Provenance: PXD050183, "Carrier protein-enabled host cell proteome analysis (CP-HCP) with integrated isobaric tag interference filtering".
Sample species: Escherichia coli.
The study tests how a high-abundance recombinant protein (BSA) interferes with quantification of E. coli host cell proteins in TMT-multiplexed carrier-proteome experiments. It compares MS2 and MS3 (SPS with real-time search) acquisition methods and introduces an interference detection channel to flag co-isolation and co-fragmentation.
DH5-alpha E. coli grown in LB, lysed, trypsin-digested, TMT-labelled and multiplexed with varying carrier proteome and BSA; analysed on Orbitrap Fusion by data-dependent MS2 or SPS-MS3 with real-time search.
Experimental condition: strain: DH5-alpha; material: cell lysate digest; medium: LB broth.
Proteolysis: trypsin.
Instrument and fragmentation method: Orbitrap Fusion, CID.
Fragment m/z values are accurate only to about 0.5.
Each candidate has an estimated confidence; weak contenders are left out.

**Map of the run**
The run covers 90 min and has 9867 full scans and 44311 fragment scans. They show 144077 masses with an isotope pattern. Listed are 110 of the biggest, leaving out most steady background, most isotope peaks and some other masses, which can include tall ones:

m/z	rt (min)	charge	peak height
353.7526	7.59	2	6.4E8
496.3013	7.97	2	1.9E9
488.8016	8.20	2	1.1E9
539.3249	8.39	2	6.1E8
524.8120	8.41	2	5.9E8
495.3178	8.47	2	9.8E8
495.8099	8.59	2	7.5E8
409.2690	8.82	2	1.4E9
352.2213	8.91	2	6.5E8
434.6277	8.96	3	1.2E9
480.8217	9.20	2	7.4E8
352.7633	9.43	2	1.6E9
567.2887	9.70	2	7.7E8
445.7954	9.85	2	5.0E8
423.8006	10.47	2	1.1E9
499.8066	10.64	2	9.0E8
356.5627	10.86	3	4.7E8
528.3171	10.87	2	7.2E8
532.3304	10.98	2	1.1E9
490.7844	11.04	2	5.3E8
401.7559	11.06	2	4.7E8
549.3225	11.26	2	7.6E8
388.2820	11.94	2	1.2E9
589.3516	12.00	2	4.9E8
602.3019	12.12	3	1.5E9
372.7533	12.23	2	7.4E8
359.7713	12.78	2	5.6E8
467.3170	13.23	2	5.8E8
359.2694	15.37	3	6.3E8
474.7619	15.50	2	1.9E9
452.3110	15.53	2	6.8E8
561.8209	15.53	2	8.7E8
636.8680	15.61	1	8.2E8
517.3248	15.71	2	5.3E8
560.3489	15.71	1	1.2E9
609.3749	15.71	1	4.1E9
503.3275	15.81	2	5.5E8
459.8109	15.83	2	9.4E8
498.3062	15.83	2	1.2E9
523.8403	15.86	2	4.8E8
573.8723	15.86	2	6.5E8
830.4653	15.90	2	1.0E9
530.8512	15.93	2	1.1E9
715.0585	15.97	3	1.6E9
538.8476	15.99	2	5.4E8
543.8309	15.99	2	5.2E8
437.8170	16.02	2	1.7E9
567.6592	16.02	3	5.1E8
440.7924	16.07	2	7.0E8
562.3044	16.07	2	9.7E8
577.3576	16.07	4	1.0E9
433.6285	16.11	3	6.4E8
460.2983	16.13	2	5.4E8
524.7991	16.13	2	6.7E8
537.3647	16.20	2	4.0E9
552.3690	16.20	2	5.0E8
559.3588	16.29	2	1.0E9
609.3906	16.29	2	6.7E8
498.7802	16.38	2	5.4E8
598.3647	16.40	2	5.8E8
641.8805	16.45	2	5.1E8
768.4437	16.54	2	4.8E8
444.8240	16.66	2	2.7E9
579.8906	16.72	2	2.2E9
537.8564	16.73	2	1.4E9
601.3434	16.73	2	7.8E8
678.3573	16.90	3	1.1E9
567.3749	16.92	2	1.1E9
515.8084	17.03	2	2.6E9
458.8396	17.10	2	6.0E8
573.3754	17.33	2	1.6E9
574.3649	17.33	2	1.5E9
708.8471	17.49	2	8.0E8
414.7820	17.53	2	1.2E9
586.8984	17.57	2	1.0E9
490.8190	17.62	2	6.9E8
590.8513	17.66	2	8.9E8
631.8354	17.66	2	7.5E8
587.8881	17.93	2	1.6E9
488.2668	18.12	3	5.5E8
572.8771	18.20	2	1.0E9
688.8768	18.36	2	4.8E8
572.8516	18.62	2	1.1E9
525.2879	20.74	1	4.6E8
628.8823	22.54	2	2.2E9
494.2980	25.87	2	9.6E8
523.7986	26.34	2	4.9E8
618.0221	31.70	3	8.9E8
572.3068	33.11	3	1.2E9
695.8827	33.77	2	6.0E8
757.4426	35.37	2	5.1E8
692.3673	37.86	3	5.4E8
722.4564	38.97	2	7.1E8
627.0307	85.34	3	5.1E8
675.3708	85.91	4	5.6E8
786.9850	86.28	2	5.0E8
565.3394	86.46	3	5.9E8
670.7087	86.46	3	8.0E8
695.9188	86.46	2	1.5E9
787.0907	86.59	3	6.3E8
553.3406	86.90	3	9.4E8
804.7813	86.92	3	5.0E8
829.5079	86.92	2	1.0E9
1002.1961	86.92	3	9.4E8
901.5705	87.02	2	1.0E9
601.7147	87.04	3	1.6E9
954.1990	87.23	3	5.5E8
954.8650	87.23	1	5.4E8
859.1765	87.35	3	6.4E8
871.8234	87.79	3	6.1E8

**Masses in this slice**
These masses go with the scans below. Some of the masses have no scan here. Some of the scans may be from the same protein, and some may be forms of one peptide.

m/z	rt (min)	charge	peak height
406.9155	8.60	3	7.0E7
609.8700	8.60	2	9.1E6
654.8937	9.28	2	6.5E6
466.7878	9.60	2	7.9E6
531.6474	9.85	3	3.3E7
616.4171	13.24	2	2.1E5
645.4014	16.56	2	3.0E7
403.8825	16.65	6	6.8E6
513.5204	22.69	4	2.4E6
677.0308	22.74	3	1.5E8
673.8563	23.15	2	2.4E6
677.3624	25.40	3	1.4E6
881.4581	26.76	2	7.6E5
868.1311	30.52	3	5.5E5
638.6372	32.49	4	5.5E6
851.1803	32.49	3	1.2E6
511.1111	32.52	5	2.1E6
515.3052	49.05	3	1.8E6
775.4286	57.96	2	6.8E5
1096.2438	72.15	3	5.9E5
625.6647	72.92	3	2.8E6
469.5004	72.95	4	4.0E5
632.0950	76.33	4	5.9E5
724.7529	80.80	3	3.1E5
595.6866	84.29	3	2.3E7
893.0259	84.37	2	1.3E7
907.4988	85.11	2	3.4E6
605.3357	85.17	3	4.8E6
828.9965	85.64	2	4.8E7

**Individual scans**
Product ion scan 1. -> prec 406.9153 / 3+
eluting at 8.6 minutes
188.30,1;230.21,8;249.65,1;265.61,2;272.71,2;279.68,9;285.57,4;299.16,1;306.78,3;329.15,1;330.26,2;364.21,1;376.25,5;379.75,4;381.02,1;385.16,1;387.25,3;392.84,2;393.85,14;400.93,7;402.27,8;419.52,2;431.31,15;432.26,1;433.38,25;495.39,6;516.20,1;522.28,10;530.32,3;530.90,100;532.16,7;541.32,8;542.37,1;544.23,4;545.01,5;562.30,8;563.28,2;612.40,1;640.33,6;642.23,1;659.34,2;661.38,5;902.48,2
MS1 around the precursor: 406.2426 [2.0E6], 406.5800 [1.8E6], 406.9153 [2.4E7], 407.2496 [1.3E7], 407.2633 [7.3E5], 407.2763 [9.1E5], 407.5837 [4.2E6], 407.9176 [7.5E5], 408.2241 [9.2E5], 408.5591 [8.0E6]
Labelled peaks:
ion	m/z
y1 +K(tmt)	376.25
y2 +G	433.38
y3 +E	562.30
y4 +V	661.38
b2 +(tmt)-GD	402.27
b3^2+ +R	279.68
b5^2+ +VE	393.85
y3-H2O	544.23
b3-NH3	541.32
b4-NH3	640.33
a3	530.32
b3-NH3 M+1	542.37
y3 M+1	563.28
Ranked matches:
1) (tmt)-GDRVEGK(tmt)	0.99
Source protein: Small ribosomal subunit protein bS1 (rpsA, P0AG69)

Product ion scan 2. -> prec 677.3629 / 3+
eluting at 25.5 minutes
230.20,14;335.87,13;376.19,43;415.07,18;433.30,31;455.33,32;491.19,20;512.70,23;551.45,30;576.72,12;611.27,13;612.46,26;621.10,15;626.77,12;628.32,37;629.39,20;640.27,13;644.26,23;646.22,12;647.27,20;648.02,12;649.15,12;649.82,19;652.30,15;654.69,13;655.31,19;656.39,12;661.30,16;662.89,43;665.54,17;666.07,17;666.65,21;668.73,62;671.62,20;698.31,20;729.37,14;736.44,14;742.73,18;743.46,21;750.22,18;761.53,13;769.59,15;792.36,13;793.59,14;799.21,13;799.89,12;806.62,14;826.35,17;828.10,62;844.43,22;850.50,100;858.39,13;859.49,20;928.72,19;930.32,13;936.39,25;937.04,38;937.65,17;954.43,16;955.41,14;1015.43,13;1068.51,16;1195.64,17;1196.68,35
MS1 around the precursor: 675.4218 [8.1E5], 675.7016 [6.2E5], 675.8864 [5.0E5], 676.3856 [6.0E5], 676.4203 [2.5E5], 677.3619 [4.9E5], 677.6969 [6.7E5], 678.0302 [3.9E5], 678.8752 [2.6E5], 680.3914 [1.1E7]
Labelled peaks:
ion	m/z
y1 +K(tmt)	376.19
y2 +N(deam)	491.19
y3 +H	628.32
y4 +T	729.37
y5 +E	858.39
b4	698.31
b5 +Q	826.35
b6 +Q	954.43
b7^2+ +F	551.45
b12^2+	828.10
y3-NH3	611.27
b6-H2O	936.39
parent-H2O^3+	671.62
y3 M+1	629.39
Ranked matches:
1) (tmt)-ANPWQQFAETHN(deam)K(tmt)	0.99
Source protein: Small ribosomal subunit protein bS1 (rpsA, P0AG69)

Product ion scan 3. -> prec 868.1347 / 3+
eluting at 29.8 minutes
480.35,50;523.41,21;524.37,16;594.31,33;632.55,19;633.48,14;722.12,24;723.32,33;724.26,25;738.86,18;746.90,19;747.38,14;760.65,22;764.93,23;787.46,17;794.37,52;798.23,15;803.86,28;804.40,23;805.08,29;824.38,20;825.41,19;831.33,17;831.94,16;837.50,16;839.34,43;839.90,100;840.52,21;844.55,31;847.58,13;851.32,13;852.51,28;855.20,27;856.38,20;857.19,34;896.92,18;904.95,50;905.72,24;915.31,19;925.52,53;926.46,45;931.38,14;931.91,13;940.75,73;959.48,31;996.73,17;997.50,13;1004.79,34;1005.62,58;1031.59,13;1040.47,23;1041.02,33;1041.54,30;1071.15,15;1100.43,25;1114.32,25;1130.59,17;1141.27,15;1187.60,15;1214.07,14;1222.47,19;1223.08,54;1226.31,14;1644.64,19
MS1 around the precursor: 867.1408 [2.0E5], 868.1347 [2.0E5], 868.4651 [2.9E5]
Labelled peaks:
ion	m/z
y2 +FK(tmt)	523.41
y3 +A	594.31
y4 +E	723.32
y5 +A	794.37
y6 +M	925.52
b3 +(tmt)-K(tmt)QE	844.55
b4 +D	959.48
b4^2+	480.35
b9^2+	746.90
b10^2+ +N	803.86
b11^2+ +A	839.90
b12^2+ +M	904.95
b13^2+ +A	940.75
b14^2+ +E	1004.79
b15^2+ +A	1040.47
b16^2+ +F	1114.32
b15-H2O^2+	1031.59
b13-NH3^2+ or b13-H2O^2+	931.91
Ranked matches:
1) (tmt)-K(tmt)QEDANFSNNAMAEAFK(tmt)	0.99
Source protein: Small ribosomal subunit protein bS1 (rpsA, P0AG69)

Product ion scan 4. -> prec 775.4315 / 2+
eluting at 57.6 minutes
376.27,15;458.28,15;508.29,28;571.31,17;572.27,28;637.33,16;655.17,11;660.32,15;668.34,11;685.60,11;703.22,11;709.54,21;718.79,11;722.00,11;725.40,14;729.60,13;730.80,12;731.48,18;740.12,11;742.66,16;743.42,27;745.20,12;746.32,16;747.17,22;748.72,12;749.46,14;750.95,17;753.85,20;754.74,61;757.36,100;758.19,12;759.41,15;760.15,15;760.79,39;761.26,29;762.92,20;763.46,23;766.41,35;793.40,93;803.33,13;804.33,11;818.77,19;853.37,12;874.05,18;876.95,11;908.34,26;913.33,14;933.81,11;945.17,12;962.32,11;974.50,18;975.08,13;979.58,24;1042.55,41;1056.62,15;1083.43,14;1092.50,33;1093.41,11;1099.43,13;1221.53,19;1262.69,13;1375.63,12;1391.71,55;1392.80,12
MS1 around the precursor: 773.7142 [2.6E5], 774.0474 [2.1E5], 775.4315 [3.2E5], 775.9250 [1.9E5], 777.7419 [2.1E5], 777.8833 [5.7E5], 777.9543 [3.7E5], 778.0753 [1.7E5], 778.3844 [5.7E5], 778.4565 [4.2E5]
Labelled peaks:
ion	m/z
y4	508.29
y5 +E	637.33
y7 +GV	793.40
y8 +D	908.34
y9 +A	979.58
y10 +L	1092.50
y11 +E	1221.53
b2 +(tmt)-VE	458.28
b3 +L	571.31
b5 +AD	757.36
b7 +GV	913.33
b8 +E	1042.55
b9 +G	1099.43
b10 +Y	1262.69
b11 +L	1375.63
parent-H2O^2+	766.41
b5 M+1	758.19
y10 M+1	1093.41
Ranked matches:
1) (tmt)-VELADGVEGYLR	0.99
Source protein: Small ribosomal subunit protein bS1 (rpsA, P0AG69)

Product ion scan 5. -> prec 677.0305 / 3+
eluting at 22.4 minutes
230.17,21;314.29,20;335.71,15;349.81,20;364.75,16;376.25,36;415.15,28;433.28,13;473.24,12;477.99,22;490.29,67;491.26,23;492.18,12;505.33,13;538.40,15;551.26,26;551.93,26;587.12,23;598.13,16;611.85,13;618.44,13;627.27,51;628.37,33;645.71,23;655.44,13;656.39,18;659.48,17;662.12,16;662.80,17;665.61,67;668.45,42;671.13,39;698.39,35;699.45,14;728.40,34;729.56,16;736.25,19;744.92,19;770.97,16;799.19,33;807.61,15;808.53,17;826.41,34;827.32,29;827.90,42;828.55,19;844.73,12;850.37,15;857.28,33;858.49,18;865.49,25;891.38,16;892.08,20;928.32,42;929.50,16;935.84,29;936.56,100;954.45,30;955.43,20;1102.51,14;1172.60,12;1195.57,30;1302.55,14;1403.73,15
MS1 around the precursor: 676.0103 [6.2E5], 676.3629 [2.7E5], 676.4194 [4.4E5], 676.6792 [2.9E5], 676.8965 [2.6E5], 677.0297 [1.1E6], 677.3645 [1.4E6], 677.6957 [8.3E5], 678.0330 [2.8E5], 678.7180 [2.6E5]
Compared with scan 2, the neutral mass is about 1.00 Da lighter. Recurring here: scan 2's b4, b5, b6, b7^2+, b12^2+ and y1.
Labelled peaks:
ion	m/z
y1 +K(tmt)	376.25
y2 +N	490.29
y3 +H	627.27
y3^2+	314.29
y4 +T	728.40
y4^2+	364.75
y5 +E	857.28
y6 +A	928.32
y7^2+ +F	538.40
b2 +(tmt)-AN	415.15
b4 +PW	698.39
b4^2+	349.81
b5 +Q	826.41
b6 +Q	954.45
b6^2+	477.99
b7^2+ +F	551.26
b8 +A	1172.60
b12^2+	827.90
y2-NH3	473.24
parent-H2O^3+	671.13
y2 M+1	491.26
b4 M+1	699.45
y4 M+1	729.56
y6 M+1	929.50
b6 M+1	955.43
Ranked matches:
1) (tmt)-ANPWQQFAETHNK(tmt)	0.99
Source protein: Small ribosomal subunit protein bS1 (rpsA, P0AG69)

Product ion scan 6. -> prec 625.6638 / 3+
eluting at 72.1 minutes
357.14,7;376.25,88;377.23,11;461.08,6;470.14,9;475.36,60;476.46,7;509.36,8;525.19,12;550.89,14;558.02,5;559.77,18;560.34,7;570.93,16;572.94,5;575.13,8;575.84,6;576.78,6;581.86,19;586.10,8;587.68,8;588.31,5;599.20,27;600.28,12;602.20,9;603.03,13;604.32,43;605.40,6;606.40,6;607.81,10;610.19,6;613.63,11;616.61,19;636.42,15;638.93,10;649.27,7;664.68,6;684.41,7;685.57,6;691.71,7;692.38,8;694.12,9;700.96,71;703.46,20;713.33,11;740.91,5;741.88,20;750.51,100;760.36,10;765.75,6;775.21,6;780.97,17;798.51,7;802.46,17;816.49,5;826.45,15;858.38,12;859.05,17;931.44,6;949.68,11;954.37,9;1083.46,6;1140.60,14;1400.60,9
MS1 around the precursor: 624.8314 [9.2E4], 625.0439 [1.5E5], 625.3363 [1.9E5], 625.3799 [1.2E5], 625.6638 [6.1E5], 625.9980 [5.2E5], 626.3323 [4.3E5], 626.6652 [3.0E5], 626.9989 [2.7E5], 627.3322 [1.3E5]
Labelled peaks:
ion	m/z
y1 +K(tmt)	376.25
y2 +V	475.36
y3 +E	604.32
y7^2+	525.19
y8^2+ +L	581.86
y9^2+ +N	638.93
y10^2+ +E	703.46
y11^2+ +L	760.36
y12^2+ +L	816.49
b3 +DQL	357.14
b4 +L	470.14
b5 +E	599.20
b6 +N	713.33
b7 +L	826.45
b8 +Q	954.37
b9 +E	1083.46
b10 +G	1140.60
b10^2+	570.93
b11^2+ +M	636.42
b12 +E	1400.60
b12^2+	700.96
b13^2+ +V	750.51
y8-H2O^2+	572.94
b12-H2O^2+	691.71
y1 M+1	377.23
y2 M+1	476.46
b5 M+1	600.28
y3 M+1	605.40
Ranked matches:
1) DQLLENLQEGMEVK(tmt)	0.99
Source protein: Small ribosomal subunit protein bS1 (rpsA, P0AG69)

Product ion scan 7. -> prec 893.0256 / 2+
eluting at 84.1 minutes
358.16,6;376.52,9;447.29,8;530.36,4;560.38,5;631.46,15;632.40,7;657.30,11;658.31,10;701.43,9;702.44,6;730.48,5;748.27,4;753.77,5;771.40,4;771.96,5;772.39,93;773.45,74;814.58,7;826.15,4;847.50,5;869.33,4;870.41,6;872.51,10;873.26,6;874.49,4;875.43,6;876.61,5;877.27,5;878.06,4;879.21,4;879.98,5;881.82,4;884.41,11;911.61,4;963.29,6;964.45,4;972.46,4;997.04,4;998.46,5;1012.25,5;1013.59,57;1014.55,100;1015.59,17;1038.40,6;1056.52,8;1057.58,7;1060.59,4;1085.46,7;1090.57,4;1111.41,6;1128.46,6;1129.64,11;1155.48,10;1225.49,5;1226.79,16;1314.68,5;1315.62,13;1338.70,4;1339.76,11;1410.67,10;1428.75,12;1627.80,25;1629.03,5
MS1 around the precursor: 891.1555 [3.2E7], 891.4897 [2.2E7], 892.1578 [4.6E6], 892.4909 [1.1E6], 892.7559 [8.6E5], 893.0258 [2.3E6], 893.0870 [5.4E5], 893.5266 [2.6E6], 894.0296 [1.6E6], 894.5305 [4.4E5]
Labelled peaks:
ion	m/z
y2 +AK(tmt)	447.29
y3 +I	560.38
y4 +A	631.46
y5 +V	730.48
y7 +PW	1013.59
y10 +GED	1314.68
b4	657.30
b5 +D	772.39
b6 +P	869.33
b9 +WVA	1225.49
b10 +I	1338.70
y11-NH3	1410.67
b7-NH3	1038.40
y4 M+1	632.40
Ranked matches:
1) (tmt)-QLGEDPWVAIAK(tmt)	0.99
Source protein: Small ribosomal subunit protein bS1 (rpsA, P0AG69)

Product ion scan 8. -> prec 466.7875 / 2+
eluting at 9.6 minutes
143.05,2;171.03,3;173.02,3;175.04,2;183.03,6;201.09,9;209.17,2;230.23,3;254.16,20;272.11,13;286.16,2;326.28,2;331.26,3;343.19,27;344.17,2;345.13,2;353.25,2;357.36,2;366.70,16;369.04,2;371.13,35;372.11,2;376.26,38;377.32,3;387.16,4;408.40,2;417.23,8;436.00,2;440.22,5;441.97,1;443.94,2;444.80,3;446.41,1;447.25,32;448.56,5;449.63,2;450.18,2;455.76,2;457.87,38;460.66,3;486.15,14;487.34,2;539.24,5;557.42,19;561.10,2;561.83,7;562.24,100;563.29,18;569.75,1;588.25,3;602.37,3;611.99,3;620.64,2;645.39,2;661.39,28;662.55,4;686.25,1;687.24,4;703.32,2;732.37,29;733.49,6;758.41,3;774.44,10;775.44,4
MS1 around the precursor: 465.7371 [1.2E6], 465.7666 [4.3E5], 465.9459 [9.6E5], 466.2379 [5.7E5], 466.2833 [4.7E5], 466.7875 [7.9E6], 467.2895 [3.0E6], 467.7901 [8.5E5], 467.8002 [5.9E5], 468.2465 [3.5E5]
Labelled peaks:
ion	m/z
y1 +K(tmt)	376.26
y2 +A	447.25
y3 +D	562.24
y4 +V	661.39
y5 +A	732.37
y5^2+	366.70
y6^2+ +T	417.23
b2 +VT	201.09
b3 +A	272.11
b4 +V	371.13
b5 +D	486.15
b6 +A	557.42
b2-H2O	183.03
b3-H2O	254.16
b4-H2O	353.25
b6-H2O	539.24
a2	173.02
a4	343.19
parent-H2O^2+	457.87
b4 M+1	372.11
y1 M+1	377.32
b5 M+1	487.34
y3 M+1	563.29
y4 M+1	662.55
y5 M+1	733.49
Ranked matches:
1) VTAVDAK(tmt)	0.99
Source protein: Small ribosomal subunit protein bS1 (rpsA, P0AG69)

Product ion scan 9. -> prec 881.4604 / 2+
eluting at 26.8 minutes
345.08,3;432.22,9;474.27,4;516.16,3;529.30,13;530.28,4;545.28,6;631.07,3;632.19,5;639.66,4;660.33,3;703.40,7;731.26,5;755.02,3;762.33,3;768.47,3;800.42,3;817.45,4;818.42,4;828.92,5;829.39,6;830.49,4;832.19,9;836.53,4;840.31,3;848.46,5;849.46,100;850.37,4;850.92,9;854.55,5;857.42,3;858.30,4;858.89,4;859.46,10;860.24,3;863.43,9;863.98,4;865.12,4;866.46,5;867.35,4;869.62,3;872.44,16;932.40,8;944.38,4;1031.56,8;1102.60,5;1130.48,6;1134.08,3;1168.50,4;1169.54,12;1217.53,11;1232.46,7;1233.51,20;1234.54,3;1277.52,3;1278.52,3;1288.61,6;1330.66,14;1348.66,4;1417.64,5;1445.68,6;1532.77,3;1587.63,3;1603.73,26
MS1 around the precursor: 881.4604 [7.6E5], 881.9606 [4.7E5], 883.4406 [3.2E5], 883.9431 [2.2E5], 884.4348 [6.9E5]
Labelled peaks:
ion	m/z
y3 +AVR	345.08
y4 +E	474.27
y6 +GE	660.33
y7 +A	731.26
y9 +NV	944.38
y10 +W	1130.48
y11 +S	1217.53
y12 +I	1330.66
y13 +D	1445.68
b2 +(tmt)-SD	432.22
b3 +I	545.28
b4 +S	632.19
b5 +W	818.42
b6 +N	932.40
b7 +V	1031.56
b8 +A	1102.60
b10 +GE	1288.61
b11 +E	1417.64
b13 +AV	1587.63
b5-H2O	800.42
parent-H2O^2+	872.44
Ranked matches:
1) (tmt)-SDISWNVAGEEAVR	0.99
Source protein: Small ribosomal subunit protein bS1 (rpsA, P0AG69)

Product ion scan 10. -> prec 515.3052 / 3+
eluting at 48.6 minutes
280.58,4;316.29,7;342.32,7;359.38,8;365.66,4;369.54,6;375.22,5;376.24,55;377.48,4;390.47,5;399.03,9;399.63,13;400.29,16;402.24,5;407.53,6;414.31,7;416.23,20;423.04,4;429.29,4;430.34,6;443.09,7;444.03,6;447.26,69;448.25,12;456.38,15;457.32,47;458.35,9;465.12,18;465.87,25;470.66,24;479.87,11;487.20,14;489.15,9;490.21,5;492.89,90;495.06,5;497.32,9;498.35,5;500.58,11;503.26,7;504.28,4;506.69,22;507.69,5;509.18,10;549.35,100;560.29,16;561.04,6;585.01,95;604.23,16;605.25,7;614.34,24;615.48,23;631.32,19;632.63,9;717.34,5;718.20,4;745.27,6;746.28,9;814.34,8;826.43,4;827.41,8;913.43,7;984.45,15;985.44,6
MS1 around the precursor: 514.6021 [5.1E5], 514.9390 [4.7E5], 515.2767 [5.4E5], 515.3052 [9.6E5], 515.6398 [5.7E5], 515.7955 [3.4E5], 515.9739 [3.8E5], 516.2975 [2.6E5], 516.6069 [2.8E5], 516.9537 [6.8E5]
Relative to scan 7, the neutral mass is about 241.14 Da lighter. The peaks in common include that scan's y2, y3 and y4. Moved by the same mass: scan 7's b4 to 416.23 (b2 here), b9 to 984.45 (b7 here).
Labelled peaks:
ion	m/z
y1 +K(tmt)	376.24
y2 +A	447.26
y3 +I	560.29
y4 +A	631.32
y5^2+ +V	365.66
b2 +(tmt)-GE	416.23
b5 +DPW	814.34
b6 +V	913.43
b6^2+	457.32
b7 +A	984.45
b7^2+	492.89
b8^2+ +I	549.35
b9^2+ +A	585.01
y2-H2O	429.29
y4-NH3	614.34
a3	503.26
y2 M+1	448.25
b7 M+1	985.44
Ranked matches:
1) (tmt)-GEDPWVAIAK(tmt)	0.98
Source protein: Small ribosomal subunit protein bS1 (rpsA, P0AG69)

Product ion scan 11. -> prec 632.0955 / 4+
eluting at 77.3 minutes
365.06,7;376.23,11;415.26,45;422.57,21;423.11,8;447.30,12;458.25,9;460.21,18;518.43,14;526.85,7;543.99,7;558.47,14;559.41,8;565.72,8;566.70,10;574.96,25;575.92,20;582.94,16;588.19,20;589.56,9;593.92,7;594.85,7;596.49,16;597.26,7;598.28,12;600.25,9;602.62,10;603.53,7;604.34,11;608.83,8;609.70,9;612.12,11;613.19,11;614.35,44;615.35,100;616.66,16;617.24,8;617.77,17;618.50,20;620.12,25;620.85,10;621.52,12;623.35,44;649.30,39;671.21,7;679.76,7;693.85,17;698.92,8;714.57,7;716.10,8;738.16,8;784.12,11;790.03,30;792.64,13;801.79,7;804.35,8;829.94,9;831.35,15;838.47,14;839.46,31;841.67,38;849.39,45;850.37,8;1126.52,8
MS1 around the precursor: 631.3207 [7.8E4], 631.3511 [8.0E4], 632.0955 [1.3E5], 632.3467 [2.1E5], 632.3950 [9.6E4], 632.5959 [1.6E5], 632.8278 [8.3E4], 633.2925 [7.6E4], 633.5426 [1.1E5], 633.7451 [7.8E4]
Labelled peaks:
ion	m/z
y1 +K(tmt)	376.23
y2 +A	447.30
y3 +E(na)	598.28
y10^2+	649.30
y11^2+ +V	698.92
y14^2+ +ATL	841.67
b3 +(tmt)-DRV	600.25
b6^2+ +EDA	458.25
b13-H2O^2+	784.12
Ranked matches:
1) (tmt)-DRVEDATLVLSVGDEVEAK(tmt) and a sodium ion in place of a proton (+21.982 Da), position not fixed by the fragments	0.90
Source protein: Small ribosomal subunit protein bS1 (rpsA, P0AG69)

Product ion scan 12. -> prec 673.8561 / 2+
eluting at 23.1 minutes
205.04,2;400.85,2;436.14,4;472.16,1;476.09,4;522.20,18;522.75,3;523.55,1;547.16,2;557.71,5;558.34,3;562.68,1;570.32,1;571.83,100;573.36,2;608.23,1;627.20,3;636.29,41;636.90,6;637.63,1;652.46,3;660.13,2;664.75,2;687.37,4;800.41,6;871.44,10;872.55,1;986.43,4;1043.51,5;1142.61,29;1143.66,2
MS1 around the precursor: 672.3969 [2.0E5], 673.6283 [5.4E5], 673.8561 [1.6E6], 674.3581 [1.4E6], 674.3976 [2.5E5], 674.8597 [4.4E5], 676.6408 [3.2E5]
Labelled peaks:
ion	m/z
y2 +EG	205.04
y5 +DGV	476.09
b4	558.34
b5 +E	687.37
b6 +L	800.41
b7 +A	871.44
b8 +D	986.43
b9 +G	1043.51
b10 +V	1142.61
parent-H2O^2+	664.75
b7 M+1	872.55
b10 M+1	1143.66
Ranked matches:
1) (tmt)-GATVELADGVEG	0.99
Source protein: Small ribosomal subunit protein bS1 (rpsA, P0AG69)

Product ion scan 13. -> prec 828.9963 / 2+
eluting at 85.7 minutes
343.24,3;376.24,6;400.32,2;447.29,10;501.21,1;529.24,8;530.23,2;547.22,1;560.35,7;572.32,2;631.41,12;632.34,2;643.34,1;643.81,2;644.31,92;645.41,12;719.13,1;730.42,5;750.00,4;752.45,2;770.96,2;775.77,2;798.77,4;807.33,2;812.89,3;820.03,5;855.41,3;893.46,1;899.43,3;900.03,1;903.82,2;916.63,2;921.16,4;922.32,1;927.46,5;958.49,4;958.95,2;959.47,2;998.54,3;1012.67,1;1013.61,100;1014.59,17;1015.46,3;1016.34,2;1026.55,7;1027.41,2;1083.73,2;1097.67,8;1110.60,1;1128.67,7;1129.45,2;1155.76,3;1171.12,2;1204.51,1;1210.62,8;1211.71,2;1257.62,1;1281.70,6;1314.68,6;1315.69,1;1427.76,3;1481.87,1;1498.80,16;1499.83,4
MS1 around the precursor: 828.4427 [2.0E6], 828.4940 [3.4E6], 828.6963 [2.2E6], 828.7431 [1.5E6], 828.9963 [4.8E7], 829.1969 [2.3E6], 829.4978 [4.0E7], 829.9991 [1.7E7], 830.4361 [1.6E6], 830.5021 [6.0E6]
Compared with scan 10, the neutral mass is about 113.08 Da heavier. Shared peaks include that scan's y1, y2, y3 and y4. Moved by the same mass: that scan's b2 to 529.24 (b3 here), b5 to 927.46 (b6 here), b6 to 1026.55 (b7 here), b7 to 1097.67 (b8 here).
Labelled peaks:
ion	m/z
y1 +K(tmt)	376.24
y2 +A	447.29
y3 +I	560.35
y4 +A	631.41
y5 +V	730.42
y7 +PW	1013.61
y8 +D	1128.67
y10 +GE	1314.68
b1 +(tmt)-L	343.24
b3 +GE	529.24
b4 +D	644.31
b6 +PW	927.46
b7 +V	1026.55
b8 +A	1097.67
b9 +I	1210.62
b10 +A	1281.70
a7	998.54
parent-H2O^2+	820.03
b3 M+1	530.23
y4 M+1	632.34
b4 M+1	645.41
y7 M+1	1014.59
b7 M+1	1027.41
b9 M+1	1211.71
y10 M+1	1315.69
Ranked matches:
1) (tmt)-LGEDPWVAIAK(tmt)	0.99
Source protein: Small ribosomal subunit protein bS1 (rpsA, P0AG69)

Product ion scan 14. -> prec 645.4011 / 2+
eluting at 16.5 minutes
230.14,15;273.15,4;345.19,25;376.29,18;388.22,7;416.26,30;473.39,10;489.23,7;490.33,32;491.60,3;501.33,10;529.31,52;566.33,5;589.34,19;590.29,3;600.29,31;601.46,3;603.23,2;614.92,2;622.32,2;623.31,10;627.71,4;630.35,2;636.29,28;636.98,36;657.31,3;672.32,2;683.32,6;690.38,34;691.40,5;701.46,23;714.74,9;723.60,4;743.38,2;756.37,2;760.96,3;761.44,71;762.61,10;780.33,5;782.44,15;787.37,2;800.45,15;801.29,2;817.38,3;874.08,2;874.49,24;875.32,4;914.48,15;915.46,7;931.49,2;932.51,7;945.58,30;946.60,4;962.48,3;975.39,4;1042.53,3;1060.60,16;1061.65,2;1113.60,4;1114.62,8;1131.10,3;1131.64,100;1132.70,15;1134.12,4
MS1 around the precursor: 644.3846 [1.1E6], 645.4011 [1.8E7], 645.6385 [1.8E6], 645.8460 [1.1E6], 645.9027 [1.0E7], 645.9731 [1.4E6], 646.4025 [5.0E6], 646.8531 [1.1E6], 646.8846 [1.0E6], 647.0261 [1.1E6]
Labelled peaks:
ion	m/z
y1 +K(tmt)	376.29
y2 +N	490.33
y3 +V	589.34
y4 +T	690.38
y5 +A	761.44
y6 +I	874.49
y7 +A	945.58
y7^2+	473.39
b1 +(tmt)-D	345.19
b2 +A	416.26
b3 +I	529.31
b4 +A	600.29
b5 +T	701.46
b6 +V	800.45
b7 +N	914.48
y4-H2O	672.32
y5-H2O	743.38
b5-H2O	683.32
b6-H2O	782.44
a2	388.22
a3	501.33
parent-H2O^2+	636.29
y3 M+1	590.29
b4 M+1	601.46
y4 M+1	691.40
y5 M+1	762.61
b6 M+1	801.29
y6 M+1	875.32
b7 M+1	915.46
y7 M+1	946.60
Ranked matches:
1) (tmt)-DAIATVNK(tmt)	0.99
Source protein: Small ribosomal subunit protein bS1 (rpsA, P0AG69)

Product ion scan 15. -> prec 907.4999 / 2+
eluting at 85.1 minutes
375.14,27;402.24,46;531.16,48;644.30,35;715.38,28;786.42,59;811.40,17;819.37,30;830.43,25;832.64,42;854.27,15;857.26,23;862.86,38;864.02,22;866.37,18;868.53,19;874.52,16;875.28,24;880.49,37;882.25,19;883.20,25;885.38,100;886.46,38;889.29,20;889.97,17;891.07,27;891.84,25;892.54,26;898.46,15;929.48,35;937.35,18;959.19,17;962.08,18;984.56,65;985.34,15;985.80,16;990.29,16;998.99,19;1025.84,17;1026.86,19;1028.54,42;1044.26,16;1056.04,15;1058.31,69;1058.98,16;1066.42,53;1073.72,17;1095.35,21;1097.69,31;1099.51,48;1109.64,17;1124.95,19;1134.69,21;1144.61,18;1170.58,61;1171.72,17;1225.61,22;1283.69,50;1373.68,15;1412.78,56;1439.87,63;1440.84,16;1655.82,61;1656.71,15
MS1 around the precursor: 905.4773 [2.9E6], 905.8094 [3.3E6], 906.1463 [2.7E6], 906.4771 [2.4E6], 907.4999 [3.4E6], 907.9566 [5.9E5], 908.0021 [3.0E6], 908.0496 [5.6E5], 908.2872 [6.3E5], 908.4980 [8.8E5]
Labelled peaks:
ion	m/z
y3 +AER	375.14
y7	830.43
y8 +V	929.48
y9 +V	1028.54
y10 +A	1099.51
y11 +A	1170.58
y12 +I	1283.69
y13 +E	1412.78
b2 +(tmt)-GD	402.24
b3 +E	531.16
b4 +I	644.30
b5 +A	715.38
b6 +A	786.42
b7 +V	885.38
b8 +V	984.56
b9 +L	1097.69
b10 +Q	1225.61
b12 +VD	1439.87
parent-H2O^2+	898.46
b7 M+1	886.46
y11 M+1	1171.72
b12 M+1	1440.84
Ranked matches:
1) (tmt)-GDEIAAVVLQVDAER	0.99
Source protein: Small ribosomal subunit protein bS1 (rpsA, P0AG69)

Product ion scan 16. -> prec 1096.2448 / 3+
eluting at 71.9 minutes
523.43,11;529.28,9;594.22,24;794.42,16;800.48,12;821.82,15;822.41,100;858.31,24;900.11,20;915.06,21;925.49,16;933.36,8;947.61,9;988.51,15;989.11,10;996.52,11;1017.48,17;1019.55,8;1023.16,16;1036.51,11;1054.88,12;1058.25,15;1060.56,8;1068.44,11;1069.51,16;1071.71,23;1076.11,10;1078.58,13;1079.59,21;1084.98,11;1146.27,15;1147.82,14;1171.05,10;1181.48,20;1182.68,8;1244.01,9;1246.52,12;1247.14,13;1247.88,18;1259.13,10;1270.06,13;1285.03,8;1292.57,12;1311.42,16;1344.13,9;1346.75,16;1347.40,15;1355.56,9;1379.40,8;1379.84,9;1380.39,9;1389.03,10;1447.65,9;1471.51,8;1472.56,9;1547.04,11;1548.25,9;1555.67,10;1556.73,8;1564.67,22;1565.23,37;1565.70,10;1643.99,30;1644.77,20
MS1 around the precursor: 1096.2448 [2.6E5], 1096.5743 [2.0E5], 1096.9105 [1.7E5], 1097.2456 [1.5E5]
Compared with scan 3, this peptide measures about 684.33 Da heavier. Shared peaks include scan 3's y2, y3, y5 and y6. Shifted by that mass, divided by the ion's charge: that scan's b10^2+ to 1146.27 (b17^2+ here), b12^2+ to 1247.14 (b19^2+ here), b14^2+ to 1347.40 (b21^2+ here).
Labelled peaks:
ion	m/z
y2 +FK(tmt)	523.43
y3 +A	594.22
y5 +AE	794.42
y6 +M	925.49
y7 +A	996.52
y18^2+	1244.01
y20^2+ +TV	1344.13
y21^2+ +A	1379.84
b3 +(tmt)-DAI	529.28
b6 +ATV	800.48
b12^2+	858.31
b13^2+ +N	915.06
b14^2+ +F	988.51
b17^2+ +SNN	1146.27
b18^2+ +A	1181.48
b19^2+ +M	1247.14
b21^2+ +AE	1347.40
b15-H2O^2+	1023.16
y13^2+ or b11^2+	822.41
b11 or y13	1643.99
Ranked matches:
1) (tmt)-DAIATVNK(tmt)QEDANFSNNAMAEAFK(tmt)	0.99
Source protein: Small ribosomal subunit protein bS1 (rpsA, P0AG69)

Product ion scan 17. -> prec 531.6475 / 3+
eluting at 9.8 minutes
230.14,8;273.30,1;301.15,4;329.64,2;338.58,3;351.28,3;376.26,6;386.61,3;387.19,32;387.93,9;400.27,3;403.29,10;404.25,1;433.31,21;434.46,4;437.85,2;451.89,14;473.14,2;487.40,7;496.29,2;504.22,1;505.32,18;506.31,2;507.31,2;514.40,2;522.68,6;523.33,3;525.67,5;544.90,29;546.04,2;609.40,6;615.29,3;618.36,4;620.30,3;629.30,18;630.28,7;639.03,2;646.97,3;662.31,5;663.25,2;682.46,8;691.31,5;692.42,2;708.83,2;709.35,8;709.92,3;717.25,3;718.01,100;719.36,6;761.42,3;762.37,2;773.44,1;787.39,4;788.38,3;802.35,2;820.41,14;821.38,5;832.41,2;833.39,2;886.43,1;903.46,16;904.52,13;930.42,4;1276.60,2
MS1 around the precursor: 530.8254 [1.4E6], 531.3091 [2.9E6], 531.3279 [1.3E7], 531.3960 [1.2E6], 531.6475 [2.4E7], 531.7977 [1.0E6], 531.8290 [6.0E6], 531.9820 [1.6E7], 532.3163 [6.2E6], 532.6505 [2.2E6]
Labelled peaks:
ion	m/z
y1 +K(tmt)	376.26
y2 +E	505.32
y3 +D	620.30
y4 +A	691.31
y5 +E	820.41
y7^2+ +K(tmt)D	646.97
b1 +(tmt)-A	301.15
b3 +K(tmt)D	773.44
b3^2+	387.19
b4^2+ +E	451.89
b6^2+ +AD	544.90
b7^2+ +E	609.40
y5-H2O	802.35
y2 M+1	506.31
y4 M+1	692.42
y5 M+1	821.38
Ranked matches:
1) (tmt)-AK(tmt)DEADEK(tmt)	0.99
Source protein: Small ribosomal subunit protein bS1 (rpsA, P0AG69)

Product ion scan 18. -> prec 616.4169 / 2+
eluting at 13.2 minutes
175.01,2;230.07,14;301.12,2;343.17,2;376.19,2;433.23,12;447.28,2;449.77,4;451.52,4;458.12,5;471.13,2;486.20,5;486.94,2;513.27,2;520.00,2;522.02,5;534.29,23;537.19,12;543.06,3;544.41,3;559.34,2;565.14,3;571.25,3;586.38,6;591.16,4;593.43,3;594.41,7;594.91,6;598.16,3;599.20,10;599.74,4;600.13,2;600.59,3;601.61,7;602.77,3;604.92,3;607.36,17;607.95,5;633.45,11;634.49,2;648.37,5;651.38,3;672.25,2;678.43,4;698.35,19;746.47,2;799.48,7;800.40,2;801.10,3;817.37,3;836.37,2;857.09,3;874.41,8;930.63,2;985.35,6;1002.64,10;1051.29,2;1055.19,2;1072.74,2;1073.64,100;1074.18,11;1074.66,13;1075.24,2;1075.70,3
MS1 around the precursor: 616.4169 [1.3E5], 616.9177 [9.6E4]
Labelled peaks:
ion	m/z
y1 +K(tmt)	376.19
y2 +G	433.23
y3 +T	534.29
y4 +V	633.45
y5 +I	746.47
y6 +A	817.37
y7 +G	874.41
b3 +K(tmt)GA	486.20
b4 +I	599.20
b5 +V	698.35
a3	458.12
parent-H2O^2+	607.36
y4 M+1	634.49
Ranked matches:
1) K(tmt)GAIVTGK(tmt)	0.70
2) (tmt)-KGAIVTGK(tmt)	0.25
The fragments leave the site open.
Source protein: Small ribosomal subunit protein bS1 (rpsA, P0AG69)

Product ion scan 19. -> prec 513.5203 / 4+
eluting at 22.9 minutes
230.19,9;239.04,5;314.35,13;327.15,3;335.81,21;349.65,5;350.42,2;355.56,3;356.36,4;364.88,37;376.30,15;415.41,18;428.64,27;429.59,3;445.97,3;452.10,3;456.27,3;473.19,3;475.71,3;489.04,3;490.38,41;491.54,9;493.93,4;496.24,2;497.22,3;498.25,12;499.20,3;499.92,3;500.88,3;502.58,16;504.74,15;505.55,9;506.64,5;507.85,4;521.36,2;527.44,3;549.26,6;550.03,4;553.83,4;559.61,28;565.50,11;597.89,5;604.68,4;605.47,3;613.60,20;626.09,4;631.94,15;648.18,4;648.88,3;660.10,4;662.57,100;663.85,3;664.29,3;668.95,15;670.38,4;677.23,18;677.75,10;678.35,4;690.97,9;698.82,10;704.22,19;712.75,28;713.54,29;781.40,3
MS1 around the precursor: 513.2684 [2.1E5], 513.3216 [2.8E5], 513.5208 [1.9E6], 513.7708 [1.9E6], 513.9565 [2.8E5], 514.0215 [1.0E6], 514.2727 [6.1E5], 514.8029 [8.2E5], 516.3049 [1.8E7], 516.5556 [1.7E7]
Against scan 5, this peptide measures about 21.98 Da heavier. Shared peaks include that scan's b2, y1, y2, y3^2+ and y4^2+.
Labelled peaks:
ion	m/z
y1 +K(tmt)	376.30
y2 +N	490.38
y3^2+ +H	314.35
y4^2+ +T	364.88
y8^2+	613.60
y9^2+ +Q	677.75
b2 +(tmt)-AN	415.41
b9^2+	662.57
y2 M+1	491.54
Ranked matches:
1) (tmt)-ANPWQQFAETHNK(tmt), carrying a sodium ion in place of a proton (+21.982 Da) at an undetermined site	0.90
Source protein: Small ribosomal subunit protein bS1 (rpsA, P0AG69)

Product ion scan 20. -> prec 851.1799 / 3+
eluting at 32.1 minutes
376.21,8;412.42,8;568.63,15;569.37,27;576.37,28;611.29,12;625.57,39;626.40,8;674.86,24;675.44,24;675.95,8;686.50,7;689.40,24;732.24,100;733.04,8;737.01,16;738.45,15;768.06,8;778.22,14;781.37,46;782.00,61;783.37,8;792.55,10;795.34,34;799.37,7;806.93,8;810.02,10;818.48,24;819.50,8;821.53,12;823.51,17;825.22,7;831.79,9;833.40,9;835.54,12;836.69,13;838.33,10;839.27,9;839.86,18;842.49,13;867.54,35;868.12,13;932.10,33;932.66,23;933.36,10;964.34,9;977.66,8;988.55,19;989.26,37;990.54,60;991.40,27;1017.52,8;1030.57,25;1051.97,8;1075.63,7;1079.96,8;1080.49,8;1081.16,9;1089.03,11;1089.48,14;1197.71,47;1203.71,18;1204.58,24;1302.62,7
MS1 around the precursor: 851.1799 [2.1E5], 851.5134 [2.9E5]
Labelled peaks:
ion	m/z
y1 +K(tmt)	376.21
y3 +TV	576.37
y4 +I	689.40
y5 +E	818.48
y7 +GD	990.54
y8 +V	1089.48
y9 +N	1203.71
y10 +V	1302.62
b2 +(tmt)-VK(tmt)	686.50
b3 +H	823.51
b3^2+	412.42
b7^2+	625.57
b8^2+ +V	674.86
b9^2+ +N	732.24
b10^2+ +V	781.37
b11^2+ +G	810.02
b12^2+ +D	867.54
b13^2+ +E	932.10
b14^2+ +I	988.55
y15^2+ or y6	933.36
y5 M+1	819.50
y7 M+1	991.40
Ranked matches:
1) (tmt)-VK(tmt)HPSEIVNVGDEITVK(tmt)	0.99
Source protein: Small ribosomal subunit protein bS1 (rpsA, P0AG69)

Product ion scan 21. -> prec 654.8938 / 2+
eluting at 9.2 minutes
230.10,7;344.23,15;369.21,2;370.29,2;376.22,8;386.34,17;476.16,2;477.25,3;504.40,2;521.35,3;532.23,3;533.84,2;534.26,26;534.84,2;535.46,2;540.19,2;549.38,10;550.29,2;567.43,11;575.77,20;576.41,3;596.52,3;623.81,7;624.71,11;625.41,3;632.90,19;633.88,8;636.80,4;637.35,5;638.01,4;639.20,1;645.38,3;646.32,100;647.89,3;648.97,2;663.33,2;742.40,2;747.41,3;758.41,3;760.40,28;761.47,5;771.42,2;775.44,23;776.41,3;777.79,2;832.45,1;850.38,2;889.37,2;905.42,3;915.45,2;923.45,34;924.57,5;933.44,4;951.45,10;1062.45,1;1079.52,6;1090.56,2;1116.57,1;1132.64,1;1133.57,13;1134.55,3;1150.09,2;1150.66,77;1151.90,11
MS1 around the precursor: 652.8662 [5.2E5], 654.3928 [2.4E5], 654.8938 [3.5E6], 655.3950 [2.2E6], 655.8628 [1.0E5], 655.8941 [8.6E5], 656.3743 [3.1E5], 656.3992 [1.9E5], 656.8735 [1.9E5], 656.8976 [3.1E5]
Labelled peaks:
ion	m/z
y1 +K(tmt)	376.22
y2 +T	477.25
y3 +G	534.26
y5 +PE	760.40
y6 +Y	923.45
b1 +(tmt)-R	386.34
b2 +Y	549.38
b4 +PE	775.44
b5 +G	832.45
b6 +T	933.44
y4-H2O	645.38
b2-NH3	532.23
b4-NH3	758.41
b6-H2O	915.45
a2	521.35
a4	747.41
b2 M+1	550.29
y5 M+1	761.47
b4 M+1	776.41
y6 M+1	924.57
Ranked matches:
1) (tmt)-RYPEGTK(tmt)	0.99
Source protein: Small ribosomal subunit protein bS1 (rpsA, P0AG69)

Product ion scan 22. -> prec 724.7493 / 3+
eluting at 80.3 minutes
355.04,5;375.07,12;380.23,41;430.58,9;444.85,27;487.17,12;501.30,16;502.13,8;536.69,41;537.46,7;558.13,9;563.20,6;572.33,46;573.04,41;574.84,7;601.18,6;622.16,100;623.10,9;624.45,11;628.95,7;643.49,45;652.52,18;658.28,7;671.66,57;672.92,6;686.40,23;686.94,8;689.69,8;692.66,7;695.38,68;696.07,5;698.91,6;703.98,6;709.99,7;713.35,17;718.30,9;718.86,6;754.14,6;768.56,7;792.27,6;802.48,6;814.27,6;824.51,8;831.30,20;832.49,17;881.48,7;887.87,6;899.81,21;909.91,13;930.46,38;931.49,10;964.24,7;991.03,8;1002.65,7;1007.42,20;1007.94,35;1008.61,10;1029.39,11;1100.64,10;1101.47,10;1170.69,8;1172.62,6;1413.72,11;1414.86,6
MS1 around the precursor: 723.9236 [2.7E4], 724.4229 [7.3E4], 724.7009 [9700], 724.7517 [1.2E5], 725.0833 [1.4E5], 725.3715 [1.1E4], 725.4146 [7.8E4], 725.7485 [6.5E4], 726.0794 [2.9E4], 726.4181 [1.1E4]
Labelled peaks:
ion	m/z
y3 +AER	375.07
y6 +Q(deam)VD	718.30
y7 +L	831.30
y8 +V	930.46
y9 +V	1029.39
y10 +A	1100.64
y13 +EIA	1413.72
b3^2+ +(tmt)-K(tmt)GD	380.23
b4^2+ +E	444.85
b5^2+ +I	501.30
b6^2+ +A	536.69
b7^2+ +A	572.33
b8^2+ +V	622.16
b9^2+ +V	671.66
b11^2+ +LQ(deam)	792.27
b13^2+ +VD	899.81
y7-NH3	814.27
b15-NH3^2+ or b15-H2O^2+	991.03
y8 M+1	931.49
y13 M+1	1414.86
Ranked matches:
1) (tmt)-K(tmt)GDEIAAVVLQ(deam)VDAER	0.95
Source protein: Small ribosomal subunit protein bS1 (rpsA, P0AG69)

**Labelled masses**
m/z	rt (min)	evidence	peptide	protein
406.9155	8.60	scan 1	(tmt)-GDRVEGK(tmt)	rpsA
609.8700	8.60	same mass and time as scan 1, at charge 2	(tmt)-GDRVEGK(tmt)	rpsA
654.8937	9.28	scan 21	(tmt)-RYPEGTK(tmt)	rpsA
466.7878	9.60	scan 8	VTAVDAK(tmt)	rpsA
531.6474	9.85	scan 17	(tmt)-AK(tmt)DEADEK(tmt)	rpsA
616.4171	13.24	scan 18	K(tmt)GAIVTGK(tmt) (site uncertain)	rpsA
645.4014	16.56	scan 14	(tmt)-DAIATVNK(tmt)	rpsA
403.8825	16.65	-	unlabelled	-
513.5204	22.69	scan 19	(tmt)-ANPWQQFAETHNK(tmt) with a sodium ion in place of a proton (+21.982 Da); the site is not settled	rpsA
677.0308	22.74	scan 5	(tmt)-ANPWQQFAETHNK(tmt)	rpsA
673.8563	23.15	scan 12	(tmt)-GATVELADGVEG	rpsA
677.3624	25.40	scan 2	(tmt)-ANPWQQFAETHN(deam)K(tmt)	rpsA
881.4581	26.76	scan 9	(tmt)-SDISWNVAGEEAVR	rpsA
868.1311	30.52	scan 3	(tmt)-K(tmt)QEDANFSNNAMAEAFK(tmt)	rpsA
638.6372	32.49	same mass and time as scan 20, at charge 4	(tmt)-VK(tmt)HPSEIVNVGDEITVK(tmt)	rpsA
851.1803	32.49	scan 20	(tmt)-VK(tmt)HPSEIVNVGDEITVK(tmt)	rpsA
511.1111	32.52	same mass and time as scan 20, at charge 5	(tmt)-VK(tmt)HPSEIVNVGDEITVK(tmt)	rpsA
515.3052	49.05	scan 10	(tmt)-GEDPWVAIAK(tmt)	rpsA
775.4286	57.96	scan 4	(tmt)-VELADGVEGYLR	rpsA
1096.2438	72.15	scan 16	(tmt)-DAIATVNK(tmt)QEDANFSNNAMAEAFK(tmt)	rpsA
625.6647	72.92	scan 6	DQLLENLQEGMEVK(tmt)	rpsA
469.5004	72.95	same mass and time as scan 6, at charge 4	DQLLENLQEGMEVK(tmt)	rpsA
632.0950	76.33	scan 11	(tmt)-DRVEDATLVLSVGDEVEAK(tmt), carrying a sodium ion in place of a proton (+21.982 Da) at an undetermined site	rpsA
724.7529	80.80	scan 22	(tmt)-K(tmt)GDEIAAVVLQ(deam)VDAER	rpsA
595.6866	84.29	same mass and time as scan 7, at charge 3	(tmt)-QLGEDPWVAIAK(tmt)	rpsA
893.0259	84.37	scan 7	(tmt)-QLGEDPWVAIAK(tmt)	rpsA
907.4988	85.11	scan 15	(tmt)-GDEIAAVVLQVDAER	rpsA
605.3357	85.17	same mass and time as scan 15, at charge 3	(tmt)-GDEIAAVVLQVDAER	rpsA
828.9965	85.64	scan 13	(tmt)-LGEDPWVAIAK(tmt)	rpsA

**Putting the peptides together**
- Scans 1, 2, 3, 4, 5, 6, 7, 8, 9, 10, 11, 12, 13, 14, 15, 16, 17, 18, 19, 20, 21 and 22: 20 peptides of Small ribosomal subunit protein bS1 (rpsA, P0AG69). These scans cover residues 183-196, 228-244, 261-279, 351-370, 394-407, 411-426, 450-479, 486-504 and 521-552 of its 557 residues.